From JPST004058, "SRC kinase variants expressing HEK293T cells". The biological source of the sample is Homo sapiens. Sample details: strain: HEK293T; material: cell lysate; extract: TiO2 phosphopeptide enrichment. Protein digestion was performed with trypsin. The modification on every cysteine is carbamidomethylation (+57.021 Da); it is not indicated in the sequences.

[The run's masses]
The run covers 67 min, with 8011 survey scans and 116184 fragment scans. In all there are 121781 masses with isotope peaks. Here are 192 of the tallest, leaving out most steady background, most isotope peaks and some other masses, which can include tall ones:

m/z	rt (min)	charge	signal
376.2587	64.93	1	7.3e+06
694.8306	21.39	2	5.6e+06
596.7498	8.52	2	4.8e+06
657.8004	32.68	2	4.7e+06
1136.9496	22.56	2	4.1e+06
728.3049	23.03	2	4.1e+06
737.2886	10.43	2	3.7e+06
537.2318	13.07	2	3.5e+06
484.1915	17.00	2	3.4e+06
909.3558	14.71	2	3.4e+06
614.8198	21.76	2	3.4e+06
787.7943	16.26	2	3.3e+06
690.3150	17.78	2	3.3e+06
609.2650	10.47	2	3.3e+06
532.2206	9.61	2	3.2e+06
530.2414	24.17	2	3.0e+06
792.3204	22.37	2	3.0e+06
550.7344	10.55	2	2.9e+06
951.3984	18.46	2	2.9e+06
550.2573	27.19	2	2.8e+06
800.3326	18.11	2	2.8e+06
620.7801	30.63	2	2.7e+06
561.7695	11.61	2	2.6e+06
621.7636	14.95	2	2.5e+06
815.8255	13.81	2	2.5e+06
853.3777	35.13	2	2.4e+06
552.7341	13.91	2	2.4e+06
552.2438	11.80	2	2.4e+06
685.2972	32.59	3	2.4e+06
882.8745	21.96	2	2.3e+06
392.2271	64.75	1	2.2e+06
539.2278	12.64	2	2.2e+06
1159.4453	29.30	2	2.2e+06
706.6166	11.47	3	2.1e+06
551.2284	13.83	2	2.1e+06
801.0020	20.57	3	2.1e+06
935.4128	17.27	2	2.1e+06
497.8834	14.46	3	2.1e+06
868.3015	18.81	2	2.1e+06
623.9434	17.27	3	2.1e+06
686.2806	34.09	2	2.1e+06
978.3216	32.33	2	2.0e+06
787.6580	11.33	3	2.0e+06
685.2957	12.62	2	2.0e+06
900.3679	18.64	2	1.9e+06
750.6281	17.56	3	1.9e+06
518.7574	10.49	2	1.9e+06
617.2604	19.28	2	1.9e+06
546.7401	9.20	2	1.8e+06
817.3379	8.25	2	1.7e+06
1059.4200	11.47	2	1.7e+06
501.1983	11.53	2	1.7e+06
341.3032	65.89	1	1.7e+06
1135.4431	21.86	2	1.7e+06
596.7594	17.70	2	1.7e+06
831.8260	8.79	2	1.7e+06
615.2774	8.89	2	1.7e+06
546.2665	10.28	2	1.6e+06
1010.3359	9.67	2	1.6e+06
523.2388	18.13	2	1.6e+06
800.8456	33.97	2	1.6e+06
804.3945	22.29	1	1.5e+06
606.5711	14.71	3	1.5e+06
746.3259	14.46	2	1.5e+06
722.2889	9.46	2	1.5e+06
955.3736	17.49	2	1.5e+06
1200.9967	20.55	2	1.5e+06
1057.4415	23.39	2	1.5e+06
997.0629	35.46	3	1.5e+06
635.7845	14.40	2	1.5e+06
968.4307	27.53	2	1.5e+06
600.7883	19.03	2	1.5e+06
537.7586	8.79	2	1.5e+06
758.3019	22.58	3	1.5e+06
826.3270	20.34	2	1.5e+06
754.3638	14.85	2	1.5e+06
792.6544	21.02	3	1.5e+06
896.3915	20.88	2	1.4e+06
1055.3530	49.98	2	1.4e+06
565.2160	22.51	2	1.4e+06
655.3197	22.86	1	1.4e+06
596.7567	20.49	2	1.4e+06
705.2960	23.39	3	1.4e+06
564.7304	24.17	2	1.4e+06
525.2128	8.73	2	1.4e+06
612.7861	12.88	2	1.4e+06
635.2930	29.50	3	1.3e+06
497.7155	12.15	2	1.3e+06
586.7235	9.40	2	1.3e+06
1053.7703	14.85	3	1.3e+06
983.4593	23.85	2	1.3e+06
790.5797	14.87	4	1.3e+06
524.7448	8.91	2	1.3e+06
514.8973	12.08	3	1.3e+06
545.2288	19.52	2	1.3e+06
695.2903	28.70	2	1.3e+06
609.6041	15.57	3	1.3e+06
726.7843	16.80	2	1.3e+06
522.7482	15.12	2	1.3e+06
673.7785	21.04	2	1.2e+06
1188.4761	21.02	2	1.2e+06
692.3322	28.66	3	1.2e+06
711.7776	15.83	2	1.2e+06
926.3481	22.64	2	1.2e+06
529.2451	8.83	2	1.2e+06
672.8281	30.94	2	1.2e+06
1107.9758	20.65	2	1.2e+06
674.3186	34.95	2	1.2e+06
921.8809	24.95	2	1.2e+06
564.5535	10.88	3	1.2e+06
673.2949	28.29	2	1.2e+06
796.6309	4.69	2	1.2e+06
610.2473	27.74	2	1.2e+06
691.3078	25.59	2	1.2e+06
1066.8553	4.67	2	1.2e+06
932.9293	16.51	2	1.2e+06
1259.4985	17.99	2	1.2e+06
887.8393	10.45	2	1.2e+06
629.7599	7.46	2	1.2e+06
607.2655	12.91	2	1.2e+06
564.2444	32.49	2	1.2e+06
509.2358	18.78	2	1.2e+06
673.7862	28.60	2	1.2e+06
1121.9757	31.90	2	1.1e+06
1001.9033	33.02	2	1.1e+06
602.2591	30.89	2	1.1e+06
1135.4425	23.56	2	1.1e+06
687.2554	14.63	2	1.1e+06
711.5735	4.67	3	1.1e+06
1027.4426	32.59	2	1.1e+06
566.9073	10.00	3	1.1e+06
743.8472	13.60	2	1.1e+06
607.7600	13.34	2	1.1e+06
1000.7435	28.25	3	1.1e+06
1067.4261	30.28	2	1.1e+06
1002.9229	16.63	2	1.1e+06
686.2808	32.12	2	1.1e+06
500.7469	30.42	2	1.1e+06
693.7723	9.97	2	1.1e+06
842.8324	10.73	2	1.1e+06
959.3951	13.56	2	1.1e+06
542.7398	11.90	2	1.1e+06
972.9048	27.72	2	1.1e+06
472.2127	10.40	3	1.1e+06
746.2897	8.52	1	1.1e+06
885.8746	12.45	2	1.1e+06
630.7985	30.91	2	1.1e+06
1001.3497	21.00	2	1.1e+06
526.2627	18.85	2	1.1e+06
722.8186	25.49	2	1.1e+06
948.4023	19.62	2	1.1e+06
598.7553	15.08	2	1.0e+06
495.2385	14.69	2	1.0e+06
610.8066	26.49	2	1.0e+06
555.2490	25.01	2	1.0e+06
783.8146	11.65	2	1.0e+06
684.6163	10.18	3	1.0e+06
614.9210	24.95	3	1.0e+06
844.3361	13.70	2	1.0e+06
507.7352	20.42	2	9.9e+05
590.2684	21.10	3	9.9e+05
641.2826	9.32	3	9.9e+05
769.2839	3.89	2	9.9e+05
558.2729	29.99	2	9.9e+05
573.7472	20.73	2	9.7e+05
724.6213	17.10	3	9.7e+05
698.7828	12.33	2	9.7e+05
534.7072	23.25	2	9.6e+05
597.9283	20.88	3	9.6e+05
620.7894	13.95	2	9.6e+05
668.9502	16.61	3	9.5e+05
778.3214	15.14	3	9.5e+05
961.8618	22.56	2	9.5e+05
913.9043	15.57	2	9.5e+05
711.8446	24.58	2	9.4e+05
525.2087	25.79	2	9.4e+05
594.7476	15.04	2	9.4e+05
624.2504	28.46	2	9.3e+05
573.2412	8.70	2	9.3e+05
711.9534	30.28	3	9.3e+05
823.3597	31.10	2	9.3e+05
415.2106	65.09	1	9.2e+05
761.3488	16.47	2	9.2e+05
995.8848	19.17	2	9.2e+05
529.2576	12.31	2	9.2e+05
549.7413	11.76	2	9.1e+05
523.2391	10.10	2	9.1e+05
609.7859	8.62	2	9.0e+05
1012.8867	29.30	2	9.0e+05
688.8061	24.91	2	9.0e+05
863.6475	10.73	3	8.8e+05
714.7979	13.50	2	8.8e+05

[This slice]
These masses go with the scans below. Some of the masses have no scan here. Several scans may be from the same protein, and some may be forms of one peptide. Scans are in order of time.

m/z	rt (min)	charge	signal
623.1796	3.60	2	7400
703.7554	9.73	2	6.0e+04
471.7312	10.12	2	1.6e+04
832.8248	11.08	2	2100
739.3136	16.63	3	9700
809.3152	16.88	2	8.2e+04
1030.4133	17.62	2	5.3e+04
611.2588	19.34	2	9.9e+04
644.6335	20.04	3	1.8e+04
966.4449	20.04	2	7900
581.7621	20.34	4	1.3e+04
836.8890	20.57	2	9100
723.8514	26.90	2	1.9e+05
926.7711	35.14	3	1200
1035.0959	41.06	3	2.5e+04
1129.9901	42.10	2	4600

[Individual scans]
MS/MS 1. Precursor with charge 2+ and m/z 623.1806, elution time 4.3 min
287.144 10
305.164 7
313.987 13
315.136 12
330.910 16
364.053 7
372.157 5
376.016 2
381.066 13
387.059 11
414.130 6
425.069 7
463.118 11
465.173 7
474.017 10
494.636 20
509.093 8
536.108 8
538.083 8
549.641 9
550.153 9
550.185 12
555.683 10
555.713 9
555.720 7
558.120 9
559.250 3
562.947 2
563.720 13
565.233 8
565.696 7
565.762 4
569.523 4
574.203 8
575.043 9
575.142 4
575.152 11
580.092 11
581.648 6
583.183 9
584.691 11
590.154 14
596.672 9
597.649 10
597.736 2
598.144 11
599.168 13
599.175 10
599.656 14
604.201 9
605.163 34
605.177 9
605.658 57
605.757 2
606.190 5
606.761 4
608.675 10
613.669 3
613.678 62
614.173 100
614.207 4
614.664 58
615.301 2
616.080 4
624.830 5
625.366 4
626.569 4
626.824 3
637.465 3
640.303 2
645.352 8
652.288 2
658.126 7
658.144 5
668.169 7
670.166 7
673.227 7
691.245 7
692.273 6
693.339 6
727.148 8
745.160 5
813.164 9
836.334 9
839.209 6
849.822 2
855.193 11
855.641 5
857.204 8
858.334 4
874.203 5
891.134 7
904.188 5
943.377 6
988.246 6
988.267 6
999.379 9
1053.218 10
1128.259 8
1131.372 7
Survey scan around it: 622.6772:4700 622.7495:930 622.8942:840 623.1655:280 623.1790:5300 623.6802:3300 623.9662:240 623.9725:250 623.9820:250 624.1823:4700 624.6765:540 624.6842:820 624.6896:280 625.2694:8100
Peptide: EQNY[+79.9663]CES[+79.9663]R (outside chance)
Ion assignments:
- y5, 874.203
- y6, 988.267
- y6 2+, 494.636
- b3, 372.157
- y5-NH3, 857.204
- y7-NH3 2+, 550.153
- b4-NH3, 598.144
- p-H3PO4 2+, 574.203
- p-H2O 2+, 614.173
- p-NH3 2+, 614.664

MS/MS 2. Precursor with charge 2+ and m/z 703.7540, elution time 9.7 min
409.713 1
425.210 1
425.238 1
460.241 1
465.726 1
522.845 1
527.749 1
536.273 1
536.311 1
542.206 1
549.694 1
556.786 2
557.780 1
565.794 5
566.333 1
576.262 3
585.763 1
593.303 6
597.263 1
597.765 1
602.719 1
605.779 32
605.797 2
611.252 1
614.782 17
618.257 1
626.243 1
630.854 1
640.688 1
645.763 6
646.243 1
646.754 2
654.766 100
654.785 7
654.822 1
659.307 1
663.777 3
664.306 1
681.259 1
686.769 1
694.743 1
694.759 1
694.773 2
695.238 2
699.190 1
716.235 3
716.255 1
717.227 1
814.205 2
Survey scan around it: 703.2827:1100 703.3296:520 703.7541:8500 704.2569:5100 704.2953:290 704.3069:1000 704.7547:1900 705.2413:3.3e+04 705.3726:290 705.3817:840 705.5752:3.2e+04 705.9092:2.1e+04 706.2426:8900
Peptide: S[+79.9663]RS[+79.9663]RS[+79.9663]PAYSR (outside chance)
Ion assignments:
- y3, 425.210
- y5, 593.303
- y8 2+, 542.206
- b5, 814.205
- y7-H3PO4 2+, 409.713
- y9-H2O 2+, 611.252
- b5-H3PO4, 716.235
- p-H3PO4 2+, 654.766
- p-H2O 2+, 694.743
- p-NH3 2+, 695.238

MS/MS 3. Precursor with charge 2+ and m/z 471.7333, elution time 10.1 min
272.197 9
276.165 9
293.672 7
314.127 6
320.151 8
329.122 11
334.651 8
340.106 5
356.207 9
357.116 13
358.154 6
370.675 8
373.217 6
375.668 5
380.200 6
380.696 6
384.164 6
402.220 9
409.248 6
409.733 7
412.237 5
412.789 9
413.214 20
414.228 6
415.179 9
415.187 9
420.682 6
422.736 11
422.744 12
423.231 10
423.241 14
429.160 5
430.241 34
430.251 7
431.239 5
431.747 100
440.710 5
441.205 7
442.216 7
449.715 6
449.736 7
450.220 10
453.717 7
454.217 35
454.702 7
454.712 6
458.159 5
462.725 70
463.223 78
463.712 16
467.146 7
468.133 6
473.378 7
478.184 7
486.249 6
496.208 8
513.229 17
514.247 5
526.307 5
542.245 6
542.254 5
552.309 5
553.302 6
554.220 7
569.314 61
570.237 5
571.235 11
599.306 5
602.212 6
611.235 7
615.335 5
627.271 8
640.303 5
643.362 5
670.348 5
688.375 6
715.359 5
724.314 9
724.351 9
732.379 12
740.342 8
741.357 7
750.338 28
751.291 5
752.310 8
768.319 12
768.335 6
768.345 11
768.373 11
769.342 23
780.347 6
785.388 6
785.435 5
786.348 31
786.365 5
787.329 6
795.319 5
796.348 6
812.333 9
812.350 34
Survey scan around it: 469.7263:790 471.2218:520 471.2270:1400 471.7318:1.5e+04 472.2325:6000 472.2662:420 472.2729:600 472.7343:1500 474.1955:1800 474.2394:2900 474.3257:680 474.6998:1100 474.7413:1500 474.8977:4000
Peptide: LY[+79.9663]RGPTR (probable)
Ion assignments:
- y2, 276.165
- y3, 373.217
- y4, 430.241
- y5 2+, 293.672
- y6 2+, 415.187
- b2, 357.116
- b3, 513.229
- b4, 570.237
- b6, 768.345
- y4-H2O, 412.237
- y4-NH3, 413.214
- y5-NH3, 569.314
- y6-NH3, 812.350
- b6-H2O, 750.338
- b6-H2O 2+, 375.668
- a2, 329.122
- a4, 542.245
- a6, 740.342
- p-H3PO4 2+, 422.744
- p-H2O 2+, 462.725
- p-NH3 2+, 463.223

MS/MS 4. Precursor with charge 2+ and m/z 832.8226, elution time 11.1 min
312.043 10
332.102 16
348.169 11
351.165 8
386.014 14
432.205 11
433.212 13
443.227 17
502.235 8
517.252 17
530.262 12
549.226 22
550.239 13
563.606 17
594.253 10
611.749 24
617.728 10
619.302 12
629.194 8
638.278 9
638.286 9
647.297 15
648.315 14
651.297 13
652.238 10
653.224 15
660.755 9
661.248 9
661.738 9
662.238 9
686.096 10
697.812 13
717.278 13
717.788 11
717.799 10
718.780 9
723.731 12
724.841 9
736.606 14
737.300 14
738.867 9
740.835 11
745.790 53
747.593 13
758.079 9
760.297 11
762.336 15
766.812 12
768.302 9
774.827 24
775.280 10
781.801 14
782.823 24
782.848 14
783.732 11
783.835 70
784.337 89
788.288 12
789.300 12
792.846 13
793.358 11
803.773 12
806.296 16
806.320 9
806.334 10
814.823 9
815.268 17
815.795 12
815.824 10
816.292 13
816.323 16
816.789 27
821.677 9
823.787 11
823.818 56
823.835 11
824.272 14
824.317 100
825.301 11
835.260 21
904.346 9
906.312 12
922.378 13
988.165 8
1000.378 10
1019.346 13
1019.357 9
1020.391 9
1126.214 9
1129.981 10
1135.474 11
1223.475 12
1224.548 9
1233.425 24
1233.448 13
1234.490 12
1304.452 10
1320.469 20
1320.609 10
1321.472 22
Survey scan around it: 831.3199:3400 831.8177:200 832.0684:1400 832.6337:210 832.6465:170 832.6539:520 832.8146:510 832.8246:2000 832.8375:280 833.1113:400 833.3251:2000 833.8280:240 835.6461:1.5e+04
Peptide: SSGISSQNS[+79.9663]STSDGDR (probable)
Ion assignments:
- y5, 549.226
- y7, 737.300
- y11, 1233.448
- y12, 1320.469
- y13 2+, 717.278
- y14 2+, 745.790
- y15 2+, 789.300
- b5, 432.205
- b7, 647.297
- y8-H3PO4, 806.334
- y11-H3PO4, 1135.474
- y12-H3PO4 2+, 611.749
- a7, 619.302
- p-H3PO4 2+, 783.835
- p-H2O 2+, 823.818
- p-NH3 2+, 824.317
- p-H3PO4 2+ M+1, 784.337
- y12 M+1, 1321.472

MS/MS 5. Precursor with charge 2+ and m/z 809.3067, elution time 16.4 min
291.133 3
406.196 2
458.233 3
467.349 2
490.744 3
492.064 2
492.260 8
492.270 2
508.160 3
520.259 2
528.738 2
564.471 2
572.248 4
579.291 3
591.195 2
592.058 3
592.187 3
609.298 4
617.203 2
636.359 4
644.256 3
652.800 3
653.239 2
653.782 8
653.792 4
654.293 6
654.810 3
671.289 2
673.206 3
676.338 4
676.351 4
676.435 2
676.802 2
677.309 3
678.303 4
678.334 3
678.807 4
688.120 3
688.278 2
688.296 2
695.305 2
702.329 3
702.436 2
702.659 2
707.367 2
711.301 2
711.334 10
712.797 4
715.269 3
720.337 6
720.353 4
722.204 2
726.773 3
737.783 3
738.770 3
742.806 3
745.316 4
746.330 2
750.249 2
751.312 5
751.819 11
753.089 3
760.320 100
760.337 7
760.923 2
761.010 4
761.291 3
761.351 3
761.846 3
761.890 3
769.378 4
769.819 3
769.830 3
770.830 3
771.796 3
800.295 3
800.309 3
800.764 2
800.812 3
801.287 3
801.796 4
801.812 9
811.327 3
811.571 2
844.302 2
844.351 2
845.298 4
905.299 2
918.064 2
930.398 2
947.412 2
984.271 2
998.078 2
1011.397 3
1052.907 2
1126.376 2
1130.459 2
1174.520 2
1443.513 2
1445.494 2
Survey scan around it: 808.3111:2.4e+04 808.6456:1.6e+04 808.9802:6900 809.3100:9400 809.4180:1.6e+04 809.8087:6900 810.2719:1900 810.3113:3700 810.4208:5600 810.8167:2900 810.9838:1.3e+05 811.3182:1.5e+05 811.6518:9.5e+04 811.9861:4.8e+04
Peptide: SGS[+79.9663]YSGRS[+79.9663]PSPYGR (favoured); alternatively S[+79.9663]GSYSGRS[+79.9663]PSPYGR (outside chance)
The fragments leave the site open.
Ion assignments, assuming the first:
- y4, 492.260
- y5, 579.291
- y6, 676.338
- y9 2+, 528.738
- y10 2+, 572.248
- y11 2+, 653.782
- b10, 1126.376
- b13, 1443.513
- y12-H3PO4 2+, 688.296
- b7-H3PO4, 677.309
- b8-H3PO4, 844.302
- p-H3PO4 2+, 760.320
- p-H2O 2+, 800.309
- p-NH3 2+, 800.812

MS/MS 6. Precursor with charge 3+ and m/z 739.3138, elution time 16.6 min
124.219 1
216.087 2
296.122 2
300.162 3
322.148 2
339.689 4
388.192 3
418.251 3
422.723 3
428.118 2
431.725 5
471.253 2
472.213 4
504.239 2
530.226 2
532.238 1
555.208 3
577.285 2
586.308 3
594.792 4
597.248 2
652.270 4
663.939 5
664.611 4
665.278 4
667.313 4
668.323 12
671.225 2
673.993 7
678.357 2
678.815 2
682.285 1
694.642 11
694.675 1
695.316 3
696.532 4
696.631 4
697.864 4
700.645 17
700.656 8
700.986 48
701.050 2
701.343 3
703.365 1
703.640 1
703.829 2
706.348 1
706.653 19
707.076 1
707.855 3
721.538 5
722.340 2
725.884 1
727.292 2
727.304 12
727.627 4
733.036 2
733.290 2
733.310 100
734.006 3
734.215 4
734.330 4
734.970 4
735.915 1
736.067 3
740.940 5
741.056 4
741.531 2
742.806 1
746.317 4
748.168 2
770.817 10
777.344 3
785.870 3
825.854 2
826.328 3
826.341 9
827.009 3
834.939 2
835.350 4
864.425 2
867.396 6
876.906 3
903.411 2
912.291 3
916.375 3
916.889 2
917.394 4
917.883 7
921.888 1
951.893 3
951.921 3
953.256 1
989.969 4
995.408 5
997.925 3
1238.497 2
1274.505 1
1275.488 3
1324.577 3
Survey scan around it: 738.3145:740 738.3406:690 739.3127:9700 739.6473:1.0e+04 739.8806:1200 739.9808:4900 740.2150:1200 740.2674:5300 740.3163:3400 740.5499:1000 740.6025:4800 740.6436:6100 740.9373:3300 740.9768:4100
Peptide: EPSAYQSSTRS[+79.9663]PS[+79.9663]PYSRR (probable)
Ion assignments:
- y3, 418.251
- y5, 678.357
- y5 2+, 339.689
- y8 2+, 555.208
- y11 2+, 727.304
- y12 2+, 770.817
- y14 2+, 916.375
- y15 2+, 951.893
- y16 2+, 995.408
- y16 3+, 663.939
- b11, 1274.505
- y7-H3PO4 2+, 422.723
- y13-H3PO4 2+, 785.870
- y13-H2O 2+, 825.854
- y13-NH3 2+, 826.341
- y14-H3PO4 2+, 867.396
- b3-H2O, 296.122
- b5-H2O, 530.226
- p-H3PO4 3+, 706.653
- p-H2O 3+, 733.310
- S[+79.9663]PY internal, 428.118

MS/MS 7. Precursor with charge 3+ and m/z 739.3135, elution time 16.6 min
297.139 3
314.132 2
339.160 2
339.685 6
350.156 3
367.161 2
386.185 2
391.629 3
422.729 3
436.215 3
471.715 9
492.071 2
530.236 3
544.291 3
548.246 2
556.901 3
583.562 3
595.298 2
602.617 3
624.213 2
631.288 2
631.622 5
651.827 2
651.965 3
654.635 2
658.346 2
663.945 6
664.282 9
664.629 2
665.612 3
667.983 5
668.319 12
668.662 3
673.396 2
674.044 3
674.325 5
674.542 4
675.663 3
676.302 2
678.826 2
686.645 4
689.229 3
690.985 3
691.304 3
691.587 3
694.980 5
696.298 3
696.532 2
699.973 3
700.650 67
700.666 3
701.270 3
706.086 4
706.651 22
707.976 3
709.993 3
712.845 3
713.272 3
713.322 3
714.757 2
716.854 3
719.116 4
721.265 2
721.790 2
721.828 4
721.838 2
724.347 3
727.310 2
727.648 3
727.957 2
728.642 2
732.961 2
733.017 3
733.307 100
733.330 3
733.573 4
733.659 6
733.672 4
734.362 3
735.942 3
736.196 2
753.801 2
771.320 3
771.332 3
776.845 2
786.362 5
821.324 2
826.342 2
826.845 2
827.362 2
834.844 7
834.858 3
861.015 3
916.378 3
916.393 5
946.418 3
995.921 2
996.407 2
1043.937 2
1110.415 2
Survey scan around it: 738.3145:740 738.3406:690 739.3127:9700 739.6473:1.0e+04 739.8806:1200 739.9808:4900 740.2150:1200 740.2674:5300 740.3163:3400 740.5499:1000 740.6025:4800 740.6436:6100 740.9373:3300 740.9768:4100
Peptide: EPSAYQSSTRS[+79.9663]PS[+79.9663]PYSRR (outside chance); alternatively EPSAYQSS[+79.9663]TRSPS[+79.9663]PYSRR (outside chance); alternatively EPSAYQS[+79.9663]STRSPS[+79.9663]PYSRR (outside chance); alternatively EPSAYQSST[+79.9663]RSPS[+79.9663]PYSRR (outside chance)
The fragments leave the site open.
Ion assignments, assuming the first:
- y5 2+, 339.685
- y7 2+, 471.715
- y11 2+, 727.310
- y13 2+, 834.844
- y14 2+, 916.378
- y16 3+, 663.945
- y17 2+, 1043.937
- y17 3+, 696.298
- b3, 314.132
- b6, 676.302
- y6-H2O, 827.362
- y7-H3PO4 2+, 422.729
- y12-H3PO4 2+, 721.828
- y13-NH3 2+, 826.342
- y16-H3PO4 2+, 946.418
- b4-H2O, 367.161
- p-H3PO4 3+, 706.651
- p-H2O 3+, 733.307
- y16 3+ M+1, 664.282
- y13-NH3 2+ M+1, 826.845

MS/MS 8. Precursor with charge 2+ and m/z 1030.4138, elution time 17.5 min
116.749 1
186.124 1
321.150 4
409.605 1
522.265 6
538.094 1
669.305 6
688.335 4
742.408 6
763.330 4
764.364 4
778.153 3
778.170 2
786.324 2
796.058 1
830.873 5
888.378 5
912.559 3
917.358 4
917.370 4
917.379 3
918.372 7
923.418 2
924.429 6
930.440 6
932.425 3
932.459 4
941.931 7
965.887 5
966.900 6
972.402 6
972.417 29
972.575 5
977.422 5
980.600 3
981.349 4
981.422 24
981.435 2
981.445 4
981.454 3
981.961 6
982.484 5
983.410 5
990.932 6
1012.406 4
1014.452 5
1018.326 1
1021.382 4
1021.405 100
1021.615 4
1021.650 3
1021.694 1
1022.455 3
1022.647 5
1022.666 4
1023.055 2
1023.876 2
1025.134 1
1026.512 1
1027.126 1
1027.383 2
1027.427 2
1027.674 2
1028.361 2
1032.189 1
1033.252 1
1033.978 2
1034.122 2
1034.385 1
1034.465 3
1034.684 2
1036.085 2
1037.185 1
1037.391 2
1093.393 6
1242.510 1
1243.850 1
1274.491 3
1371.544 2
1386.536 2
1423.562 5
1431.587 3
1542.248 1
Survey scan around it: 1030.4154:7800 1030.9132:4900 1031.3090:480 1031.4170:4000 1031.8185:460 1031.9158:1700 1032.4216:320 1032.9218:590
Peptide: EPSAY[+79.9663]QSSTRSPS[+79.9663]PYSR (uncertain); alternatively EPSAYQSSTRS[+79.9663]PS[+79.9663]PYSR (outside chance)
The fragments leave the site open.
Ion assignments, assuming the first:
- y4, 522.265
- y6, 786.324
- y15 2+, 917.358
- y16 2+, 965.887
- b11, 1274.491
- b12, 1371.544
- y6-H3PO4, 688.335
- y8-NH3, 1012.406
- p-H3PO4 2+, 981.422
- p-H2O 2+, 1021.405

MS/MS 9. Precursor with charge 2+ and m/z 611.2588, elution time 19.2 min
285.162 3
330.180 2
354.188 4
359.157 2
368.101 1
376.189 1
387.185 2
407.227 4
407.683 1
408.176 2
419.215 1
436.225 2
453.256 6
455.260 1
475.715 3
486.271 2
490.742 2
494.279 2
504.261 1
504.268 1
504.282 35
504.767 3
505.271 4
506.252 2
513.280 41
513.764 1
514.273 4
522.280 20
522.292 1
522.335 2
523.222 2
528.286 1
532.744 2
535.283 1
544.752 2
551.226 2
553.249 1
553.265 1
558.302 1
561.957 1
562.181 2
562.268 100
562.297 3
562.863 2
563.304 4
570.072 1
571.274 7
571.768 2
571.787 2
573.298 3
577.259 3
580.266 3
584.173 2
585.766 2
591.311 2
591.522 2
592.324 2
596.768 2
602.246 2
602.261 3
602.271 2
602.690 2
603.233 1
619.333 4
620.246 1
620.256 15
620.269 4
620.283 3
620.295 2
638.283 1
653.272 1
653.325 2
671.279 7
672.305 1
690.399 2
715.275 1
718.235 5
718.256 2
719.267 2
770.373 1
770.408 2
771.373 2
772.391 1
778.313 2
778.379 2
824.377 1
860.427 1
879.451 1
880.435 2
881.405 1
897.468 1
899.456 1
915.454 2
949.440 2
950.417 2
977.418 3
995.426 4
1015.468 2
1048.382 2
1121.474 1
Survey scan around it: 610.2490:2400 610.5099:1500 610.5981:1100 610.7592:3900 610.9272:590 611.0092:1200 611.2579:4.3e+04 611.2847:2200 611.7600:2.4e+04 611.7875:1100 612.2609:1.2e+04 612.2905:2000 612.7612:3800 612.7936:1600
Peptide: RQS[+79.9663]VS[+79.9663]PPYK (secure)
Ion assignments:
- y3, 407.227
- y4, 504.282
- y5, 671.279
- b2, 285.162
- b4, 551.226
- b5, 718.235
- y4-H2O, 486.271
- y5-H3PO4, 573.298
- y5-H2O, 653.272
- y8-NH3, 1048.382
- b3-H3PO4, 354.188
- b4-H3PO4, 453.256
- b5-H3PO4, 620.256
- b6-H3PO4 2+, 359.157
- b7-H3PO4 2+, 407.683
- b8-H3PO4, 977.418
- p-H3PO4 2+, 562.268
- p-H2O 2+, 602.246

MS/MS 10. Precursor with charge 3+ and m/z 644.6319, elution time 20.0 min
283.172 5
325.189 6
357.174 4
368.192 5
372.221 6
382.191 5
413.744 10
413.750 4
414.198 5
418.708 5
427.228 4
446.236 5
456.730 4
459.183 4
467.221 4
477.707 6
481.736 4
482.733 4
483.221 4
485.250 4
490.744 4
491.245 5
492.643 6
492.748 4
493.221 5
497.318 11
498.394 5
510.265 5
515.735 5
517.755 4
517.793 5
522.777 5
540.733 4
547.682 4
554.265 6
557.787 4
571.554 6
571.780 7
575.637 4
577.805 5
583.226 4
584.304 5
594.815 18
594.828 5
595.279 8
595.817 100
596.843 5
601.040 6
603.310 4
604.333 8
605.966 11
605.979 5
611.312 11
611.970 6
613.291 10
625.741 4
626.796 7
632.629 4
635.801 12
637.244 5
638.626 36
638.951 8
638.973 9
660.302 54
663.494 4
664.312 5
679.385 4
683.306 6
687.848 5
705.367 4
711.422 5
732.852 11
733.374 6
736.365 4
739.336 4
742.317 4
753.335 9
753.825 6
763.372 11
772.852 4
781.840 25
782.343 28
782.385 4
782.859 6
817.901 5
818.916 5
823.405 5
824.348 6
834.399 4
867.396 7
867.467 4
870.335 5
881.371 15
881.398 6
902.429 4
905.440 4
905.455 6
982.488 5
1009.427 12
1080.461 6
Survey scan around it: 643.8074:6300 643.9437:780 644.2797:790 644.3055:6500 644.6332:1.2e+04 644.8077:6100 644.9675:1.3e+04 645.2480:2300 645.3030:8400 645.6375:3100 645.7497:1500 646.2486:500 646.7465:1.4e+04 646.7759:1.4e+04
Peptide: QAGIGGEPAAAGAGCS[+79.9663]PRPK (secure)
Ion assignments:
- y4, 497.318
- y5, 664.312
- y6, 824.348
- y7, 881.371
- y9, 1009.427
- y10, 1080.461
- y10 2+, 540.733
- y13 2+, 660.302
- y15 2+, 753.335
- y16 2+, 781.840
- b5, 427.228
- b7, 613.291
- y10-H3PO4, 982.488
- y13-H3PO4 2+, 611.312
- y16-H3PO4 2+, 732.852
- y18-H3PO4 2+, 817.901
- b6-NH3, 467.221
- b7-H2O, 595.279
- b9-H2O, 763.372
- b10-H2O, 834.399
- b11-H2O, 905.455
- p-H3PO4 3+, 611.970
- p-H2O 3+, 638.626
- p-NH3 3+, 638.951
- IGGE internal, 357.174
- PAAAG internal, 368.192
- y16 2+ M+1, 782.343

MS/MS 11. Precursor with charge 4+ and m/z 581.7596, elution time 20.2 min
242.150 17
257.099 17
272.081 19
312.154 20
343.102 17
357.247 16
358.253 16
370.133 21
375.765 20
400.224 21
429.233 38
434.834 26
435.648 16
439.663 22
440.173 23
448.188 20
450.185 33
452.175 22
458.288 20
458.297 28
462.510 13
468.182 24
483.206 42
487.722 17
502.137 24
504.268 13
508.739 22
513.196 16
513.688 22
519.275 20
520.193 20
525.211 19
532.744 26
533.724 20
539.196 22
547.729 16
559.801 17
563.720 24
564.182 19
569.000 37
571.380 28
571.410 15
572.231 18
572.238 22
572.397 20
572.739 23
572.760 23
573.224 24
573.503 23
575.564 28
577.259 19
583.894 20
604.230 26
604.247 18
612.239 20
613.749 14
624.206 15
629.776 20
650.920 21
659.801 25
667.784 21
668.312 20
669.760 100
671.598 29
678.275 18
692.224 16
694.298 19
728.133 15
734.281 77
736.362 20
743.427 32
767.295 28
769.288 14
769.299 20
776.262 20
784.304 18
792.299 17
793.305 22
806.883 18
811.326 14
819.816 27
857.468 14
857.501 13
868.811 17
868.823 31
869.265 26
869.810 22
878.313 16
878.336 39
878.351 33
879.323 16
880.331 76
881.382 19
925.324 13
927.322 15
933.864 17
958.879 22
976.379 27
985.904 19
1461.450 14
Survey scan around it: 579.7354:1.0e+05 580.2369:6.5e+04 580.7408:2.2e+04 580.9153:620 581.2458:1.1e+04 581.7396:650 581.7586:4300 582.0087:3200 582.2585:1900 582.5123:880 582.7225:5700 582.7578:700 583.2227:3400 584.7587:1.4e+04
Peptide: KRDHANY[+79.9663]EEDENGDITPIK (secure)
Ion assignments:
- y3, 357.247
- y4, 458.297
- y5, 571.380
- y7, 743.427
- y8, 857.468
- y8 2+, 429.233
- b3, 400.224
- b7 2+, 483.206
- b8 2+, 547.729
- b9 2+, 612.239
- b10 2+, 669.760
- b11 2+, 734.281
- b13 2+, 819.816
- b15 2+, 933.864
- y13-NH3 2+, 793.305
- b4-H2O, 519.275
- b14-NH3 2+, 868.811
- p-H2O 4+, 577.259

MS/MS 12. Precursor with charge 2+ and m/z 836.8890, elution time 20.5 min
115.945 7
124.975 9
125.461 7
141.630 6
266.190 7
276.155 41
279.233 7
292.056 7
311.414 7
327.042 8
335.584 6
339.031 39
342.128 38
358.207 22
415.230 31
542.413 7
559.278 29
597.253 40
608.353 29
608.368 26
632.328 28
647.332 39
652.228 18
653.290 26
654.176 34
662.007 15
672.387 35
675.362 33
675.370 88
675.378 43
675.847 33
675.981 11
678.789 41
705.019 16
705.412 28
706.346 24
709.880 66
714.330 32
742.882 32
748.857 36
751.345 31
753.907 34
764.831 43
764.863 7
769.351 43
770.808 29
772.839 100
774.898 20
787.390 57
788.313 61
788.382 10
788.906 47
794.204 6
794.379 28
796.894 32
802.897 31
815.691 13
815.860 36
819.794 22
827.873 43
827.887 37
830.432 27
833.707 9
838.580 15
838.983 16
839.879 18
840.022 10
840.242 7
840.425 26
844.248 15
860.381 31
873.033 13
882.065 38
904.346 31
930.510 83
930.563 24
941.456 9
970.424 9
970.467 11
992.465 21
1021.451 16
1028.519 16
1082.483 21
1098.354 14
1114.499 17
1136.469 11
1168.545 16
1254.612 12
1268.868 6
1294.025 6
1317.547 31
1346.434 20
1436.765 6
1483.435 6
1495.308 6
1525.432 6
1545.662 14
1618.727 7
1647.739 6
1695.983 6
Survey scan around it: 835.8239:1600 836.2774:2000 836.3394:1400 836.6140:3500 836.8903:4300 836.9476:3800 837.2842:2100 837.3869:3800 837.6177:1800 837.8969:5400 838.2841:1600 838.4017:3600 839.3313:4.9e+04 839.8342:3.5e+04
Peptide: KQTGSGPLGNSY[+79.9663]VER (probable)
Ion assignments:
- y7, 904.346
- y9, 1114.499
- y14 2+, 772.839
- b3, 358.207
- b4, 415.230
- b6, 559.278
- p-H2O 2+, 827.887

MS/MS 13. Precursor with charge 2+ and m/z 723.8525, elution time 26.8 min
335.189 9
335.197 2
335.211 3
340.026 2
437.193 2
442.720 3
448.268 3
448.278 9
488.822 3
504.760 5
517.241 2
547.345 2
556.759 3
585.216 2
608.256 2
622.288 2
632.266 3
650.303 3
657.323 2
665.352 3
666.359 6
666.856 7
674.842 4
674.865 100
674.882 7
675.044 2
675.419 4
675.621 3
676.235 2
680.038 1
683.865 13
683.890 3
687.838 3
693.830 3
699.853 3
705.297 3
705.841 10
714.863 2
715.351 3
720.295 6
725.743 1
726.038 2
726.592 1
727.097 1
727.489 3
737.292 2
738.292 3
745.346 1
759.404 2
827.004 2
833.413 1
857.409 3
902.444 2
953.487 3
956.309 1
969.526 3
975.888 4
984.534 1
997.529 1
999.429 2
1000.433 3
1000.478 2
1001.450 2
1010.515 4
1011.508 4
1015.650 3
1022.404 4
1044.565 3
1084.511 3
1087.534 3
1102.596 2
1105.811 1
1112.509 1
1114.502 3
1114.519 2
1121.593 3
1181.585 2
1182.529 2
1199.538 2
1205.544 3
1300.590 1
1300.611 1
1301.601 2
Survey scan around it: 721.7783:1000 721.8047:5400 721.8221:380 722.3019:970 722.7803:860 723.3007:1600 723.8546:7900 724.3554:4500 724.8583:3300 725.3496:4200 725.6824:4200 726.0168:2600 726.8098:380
Peptide: RLS[+79.9663]GNEYVLSTK (probable); alternatively RLSGNEY[+79.9663]VLSTK (outside chance)
The fragments leave the site open.
Ion assignments, assuming the first:
- y3, 335.189
- y4, 448.278
- y5, 547.345
- y8, 953.487
- y9, 1010.515
- b3, 437.193
- b5, 608.256
- b6, 737.292
- b8, 999.429
- b9, 1112.509
- b9 2+, 556.759
- b10, 1199.538
- b11, 1300.590
- b10-NH3, 1182.529
- a9, 1084.511
- p-H3PO4 2+, 674.865
- p-NH3 2+, 715.351
- b8 M+1, 1000.433
- b11 M+1, 1301.601

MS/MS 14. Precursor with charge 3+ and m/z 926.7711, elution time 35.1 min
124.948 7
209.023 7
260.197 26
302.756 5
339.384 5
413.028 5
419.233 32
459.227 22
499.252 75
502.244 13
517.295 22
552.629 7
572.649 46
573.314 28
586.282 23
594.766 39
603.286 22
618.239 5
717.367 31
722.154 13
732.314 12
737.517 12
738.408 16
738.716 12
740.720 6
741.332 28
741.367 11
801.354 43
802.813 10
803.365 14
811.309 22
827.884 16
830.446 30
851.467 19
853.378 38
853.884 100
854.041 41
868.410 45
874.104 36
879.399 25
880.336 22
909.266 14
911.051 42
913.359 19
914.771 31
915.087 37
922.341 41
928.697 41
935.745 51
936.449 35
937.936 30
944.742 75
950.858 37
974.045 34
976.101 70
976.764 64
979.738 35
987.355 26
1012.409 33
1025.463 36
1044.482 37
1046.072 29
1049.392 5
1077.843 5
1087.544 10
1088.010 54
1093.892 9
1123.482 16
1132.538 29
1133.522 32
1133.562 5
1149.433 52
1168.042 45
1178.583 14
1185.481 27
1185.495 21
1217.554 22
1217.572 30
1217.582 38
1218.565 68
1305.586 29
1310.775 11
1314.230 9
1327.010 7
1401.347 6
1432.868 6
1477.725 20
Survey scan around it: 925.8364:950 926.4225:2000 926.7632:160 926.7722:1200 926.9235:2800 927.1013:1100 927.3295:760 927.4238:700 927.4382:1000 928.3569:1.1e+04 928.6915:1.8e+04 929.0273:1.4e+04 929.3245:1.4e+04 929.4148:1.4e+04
Peptide: SASVTASSESPVEIQNPY[+79.9663]LHVEPEK (probable)
Ion assignments:
- y4, 502.244
- y7, 851.467
- y10, 1305.586
- y15 2+, 936.449
- y17 2+, 1044.482
- y18 2+, 1088.010
- y21 2+, 1217.554
- y14-NH3 2+, 879.399
- b6-H2O, 499.252
- b7-H2O, 586.282

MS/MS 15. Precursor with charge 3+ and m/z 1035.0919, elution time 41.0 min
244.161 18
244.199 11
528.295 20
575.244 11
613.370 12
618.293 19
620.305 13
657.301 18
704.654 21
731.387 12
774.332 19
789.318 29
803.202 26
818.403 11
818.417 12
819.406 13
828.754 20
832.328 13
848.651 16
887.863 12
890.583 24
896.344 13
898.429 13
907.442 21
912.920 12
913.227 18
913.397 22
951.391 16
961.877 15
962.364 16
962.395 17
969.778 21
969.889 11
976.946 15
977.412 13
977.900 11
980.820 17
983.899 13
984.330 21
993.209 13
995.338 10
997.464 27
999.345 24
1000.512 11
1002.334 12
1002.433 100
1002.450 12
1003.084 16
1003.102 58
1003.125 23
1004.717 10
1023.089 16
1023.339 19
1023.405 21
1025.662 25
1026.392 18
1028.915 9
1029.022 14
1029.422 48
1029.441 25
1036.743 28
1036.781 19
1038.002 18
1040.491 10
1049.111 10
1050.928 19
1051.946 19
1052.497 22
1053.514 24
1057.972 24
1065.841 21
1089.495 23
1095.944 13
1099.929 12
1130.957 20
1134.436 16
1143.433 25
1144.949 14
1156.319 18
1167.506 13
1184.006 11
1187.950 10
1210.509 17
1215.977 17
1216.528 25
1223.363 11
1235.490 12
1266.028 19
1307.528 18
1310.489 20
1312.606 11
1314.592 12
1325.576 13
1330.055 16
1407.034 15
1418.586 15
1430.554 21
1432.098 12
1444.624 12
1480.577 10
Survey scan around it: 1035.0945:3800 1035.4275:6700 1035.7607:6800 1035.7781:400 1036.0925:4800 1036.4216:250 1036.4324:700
Peptide: LEDSEVRS[+79.9663]VAS[+79.9663]NQSEMEFSSLQDMPK (outside chance); alternatively LEDSEVRS[+79.9663]VASNQS[+79.9663]EMEFSSLQDMPK (outside chance); alternatively LEDSEVRSVAS[+79.9663]NQS[+79.9663]EMEFSSLQDMPK (outside chance); alternatively LEDS[+79.9663]EVRSVAS[+79.9663]NQSEMEFSSLQDMPK (outside chance)
The fragments leave the site open.
Ion assignments, assuming the first:
- y5, 618.293
- y6, 731.387
- y7, 818.403
- y9, 1052.497
- y11, 1312.606
- y20 2+, 1215.977
- y22 2+, 1330.055
- b15 2+, 896.344
- b16 2+, 961.877
- b17 2+, 1026.392
- b18 2+, 1099.929
- b19 2+, 1143.433
- b22 2+, 1307.528
- b24 2+, 1430.554
- y21-H3PO4 2+, 1216.528
- b8-H3PO4, 898.429
- b10-NH3 2+, 575.244
- b17-H3PO4 2+, 977.412
- b18-H3PO4 2+, 1050.928
- b19-H2O 2+, 1134.436
- p-H3PO4 3+, 1002.433
- p-NH3 3+, 1029.422

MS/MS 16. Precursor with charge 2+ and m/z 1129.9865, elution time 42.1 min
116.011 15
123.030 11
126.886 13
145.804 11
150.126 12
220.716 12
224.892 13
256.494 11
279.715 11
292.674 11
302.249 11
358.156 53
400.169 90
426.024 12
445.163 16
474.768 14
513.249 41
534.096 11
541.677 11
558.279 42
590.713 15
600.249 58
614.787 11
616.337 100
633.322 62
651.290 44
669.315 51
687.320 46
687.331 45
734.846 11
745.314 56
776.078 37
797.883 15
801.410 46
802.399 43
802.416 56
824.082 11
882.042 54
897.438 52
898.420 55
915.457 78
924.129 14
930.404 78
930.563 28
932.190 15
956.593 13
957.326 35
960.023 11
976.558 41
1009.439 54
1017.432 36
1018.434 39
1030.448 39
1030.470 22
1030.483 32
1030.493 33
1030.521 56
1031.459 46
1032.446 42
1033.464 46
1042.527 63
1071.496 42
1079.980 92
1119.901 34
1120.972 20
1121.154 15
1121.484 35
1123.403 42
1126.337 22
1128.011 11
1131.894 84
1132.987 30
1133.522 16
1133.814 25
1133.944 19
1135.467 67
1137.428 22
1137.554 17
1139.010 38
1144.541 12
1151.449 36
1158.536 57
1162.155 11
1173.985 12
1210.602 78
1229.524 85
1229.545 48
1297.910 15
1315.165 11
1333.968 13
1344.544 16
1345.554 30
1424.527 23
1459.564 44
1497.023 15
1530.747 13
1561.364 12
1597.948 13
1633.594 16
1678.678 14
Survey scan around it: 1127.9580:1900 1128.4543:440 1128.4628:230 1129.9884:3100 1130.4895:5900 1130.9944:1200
Peptide: ELDLSELDDPDSAY[+79.9663]LQEAR (secure)
Ion assignments:
- y5, 616.337
- y7, 930.404
- y8, 1017.432
- y10, 1229.524
- y11, 1344.544
- y12, 1459.564
- b3, 358.156
- b5, 558.279
- b6, 687.320
- b9, 1030.448
- b6-H2O, 669.315
- p-H2O 2+, 1120.972
- p-NH3 2+, 1121.484
- y8 M+1, 1018.434

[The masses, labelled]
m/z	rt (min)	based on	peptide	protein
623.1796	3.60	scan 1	EQNY[+79.9663]CES[+79.9663]R (only a guess)	GET4, if the peptide is right
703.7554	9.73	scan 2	S[+79.9663]RS[+79.9663]RS[+79.9663]PAYSR (only a guess)	CDK12, if the peptide is right
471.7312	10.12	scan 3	LY[+79.9663]RGPTR	CDK12
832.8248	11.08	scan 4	SSGISSQNS[+79.9663]STSDGDR	CDKN2AIP
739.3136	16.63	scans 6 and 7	EPSAYQSSTRS[+79.9663]PS[+79.9663]PYSRR	CDK12
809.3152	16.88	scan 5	SGS[+79.9663]YSGRS[+79.9663]PSPYGR (site uncertain)	CDK12
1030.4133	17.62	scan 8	EPSAY[+79.9663]QSSTRSPS[+79.9663]PYSR (uncertain)	CDK12, if the peptide is right
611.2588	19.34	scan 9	RQS[+79.9663]VS[+79.9663]PPYK	CDK12
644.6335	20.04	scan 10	QAGIGGEPAAAGAGCS[+79.9663]PRPK	MSL1
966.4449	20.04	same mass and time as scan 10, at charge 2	QAGIGGEPAAAGAGCS[+79.9663]PRPK	MSL1
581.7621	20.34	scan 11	KRDHANY[+79.9663]EEDENGDITPIK	MPHOSPH6
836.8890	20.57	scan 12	KQTGSGPLGNSY[+79.9663]VER	DAXX
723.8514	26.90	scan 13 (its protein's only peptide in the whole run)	RLS[+79.9663]GNEYVLSTK (site uncertain)	PDE8A (rests on one peptide)
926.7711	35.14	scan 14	SASVTASSESPVEIQNPY[+79.9663]LHVEPEK	TP53BP2
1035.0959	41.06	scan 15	LEDSEVRS[+79.9663]VAS[+79.9663]NQSEMEFSSLQDMPK (site uncertain)	CCAR2
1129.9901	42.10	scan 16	ELDLSELDDPDSAY[+79.9663]LQEAR	DAXX

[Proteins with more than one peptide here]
- Scans 3, 5, 6 and 9: 4 peptides of Cyclin-dependent kinase 12 (CDK12, Q9NYV4). These scans cover residues 272-298, 316-329 and 1471-1477 of its 1490 residues. Scans 2, 7 and 8 may belong here too.
- Scans 12 and 16: 2 peptides of Death domain-associated protein 6 (DAXX, Q9UER7). These scans cover residues 209-227 and 637-651 of its 740 residues.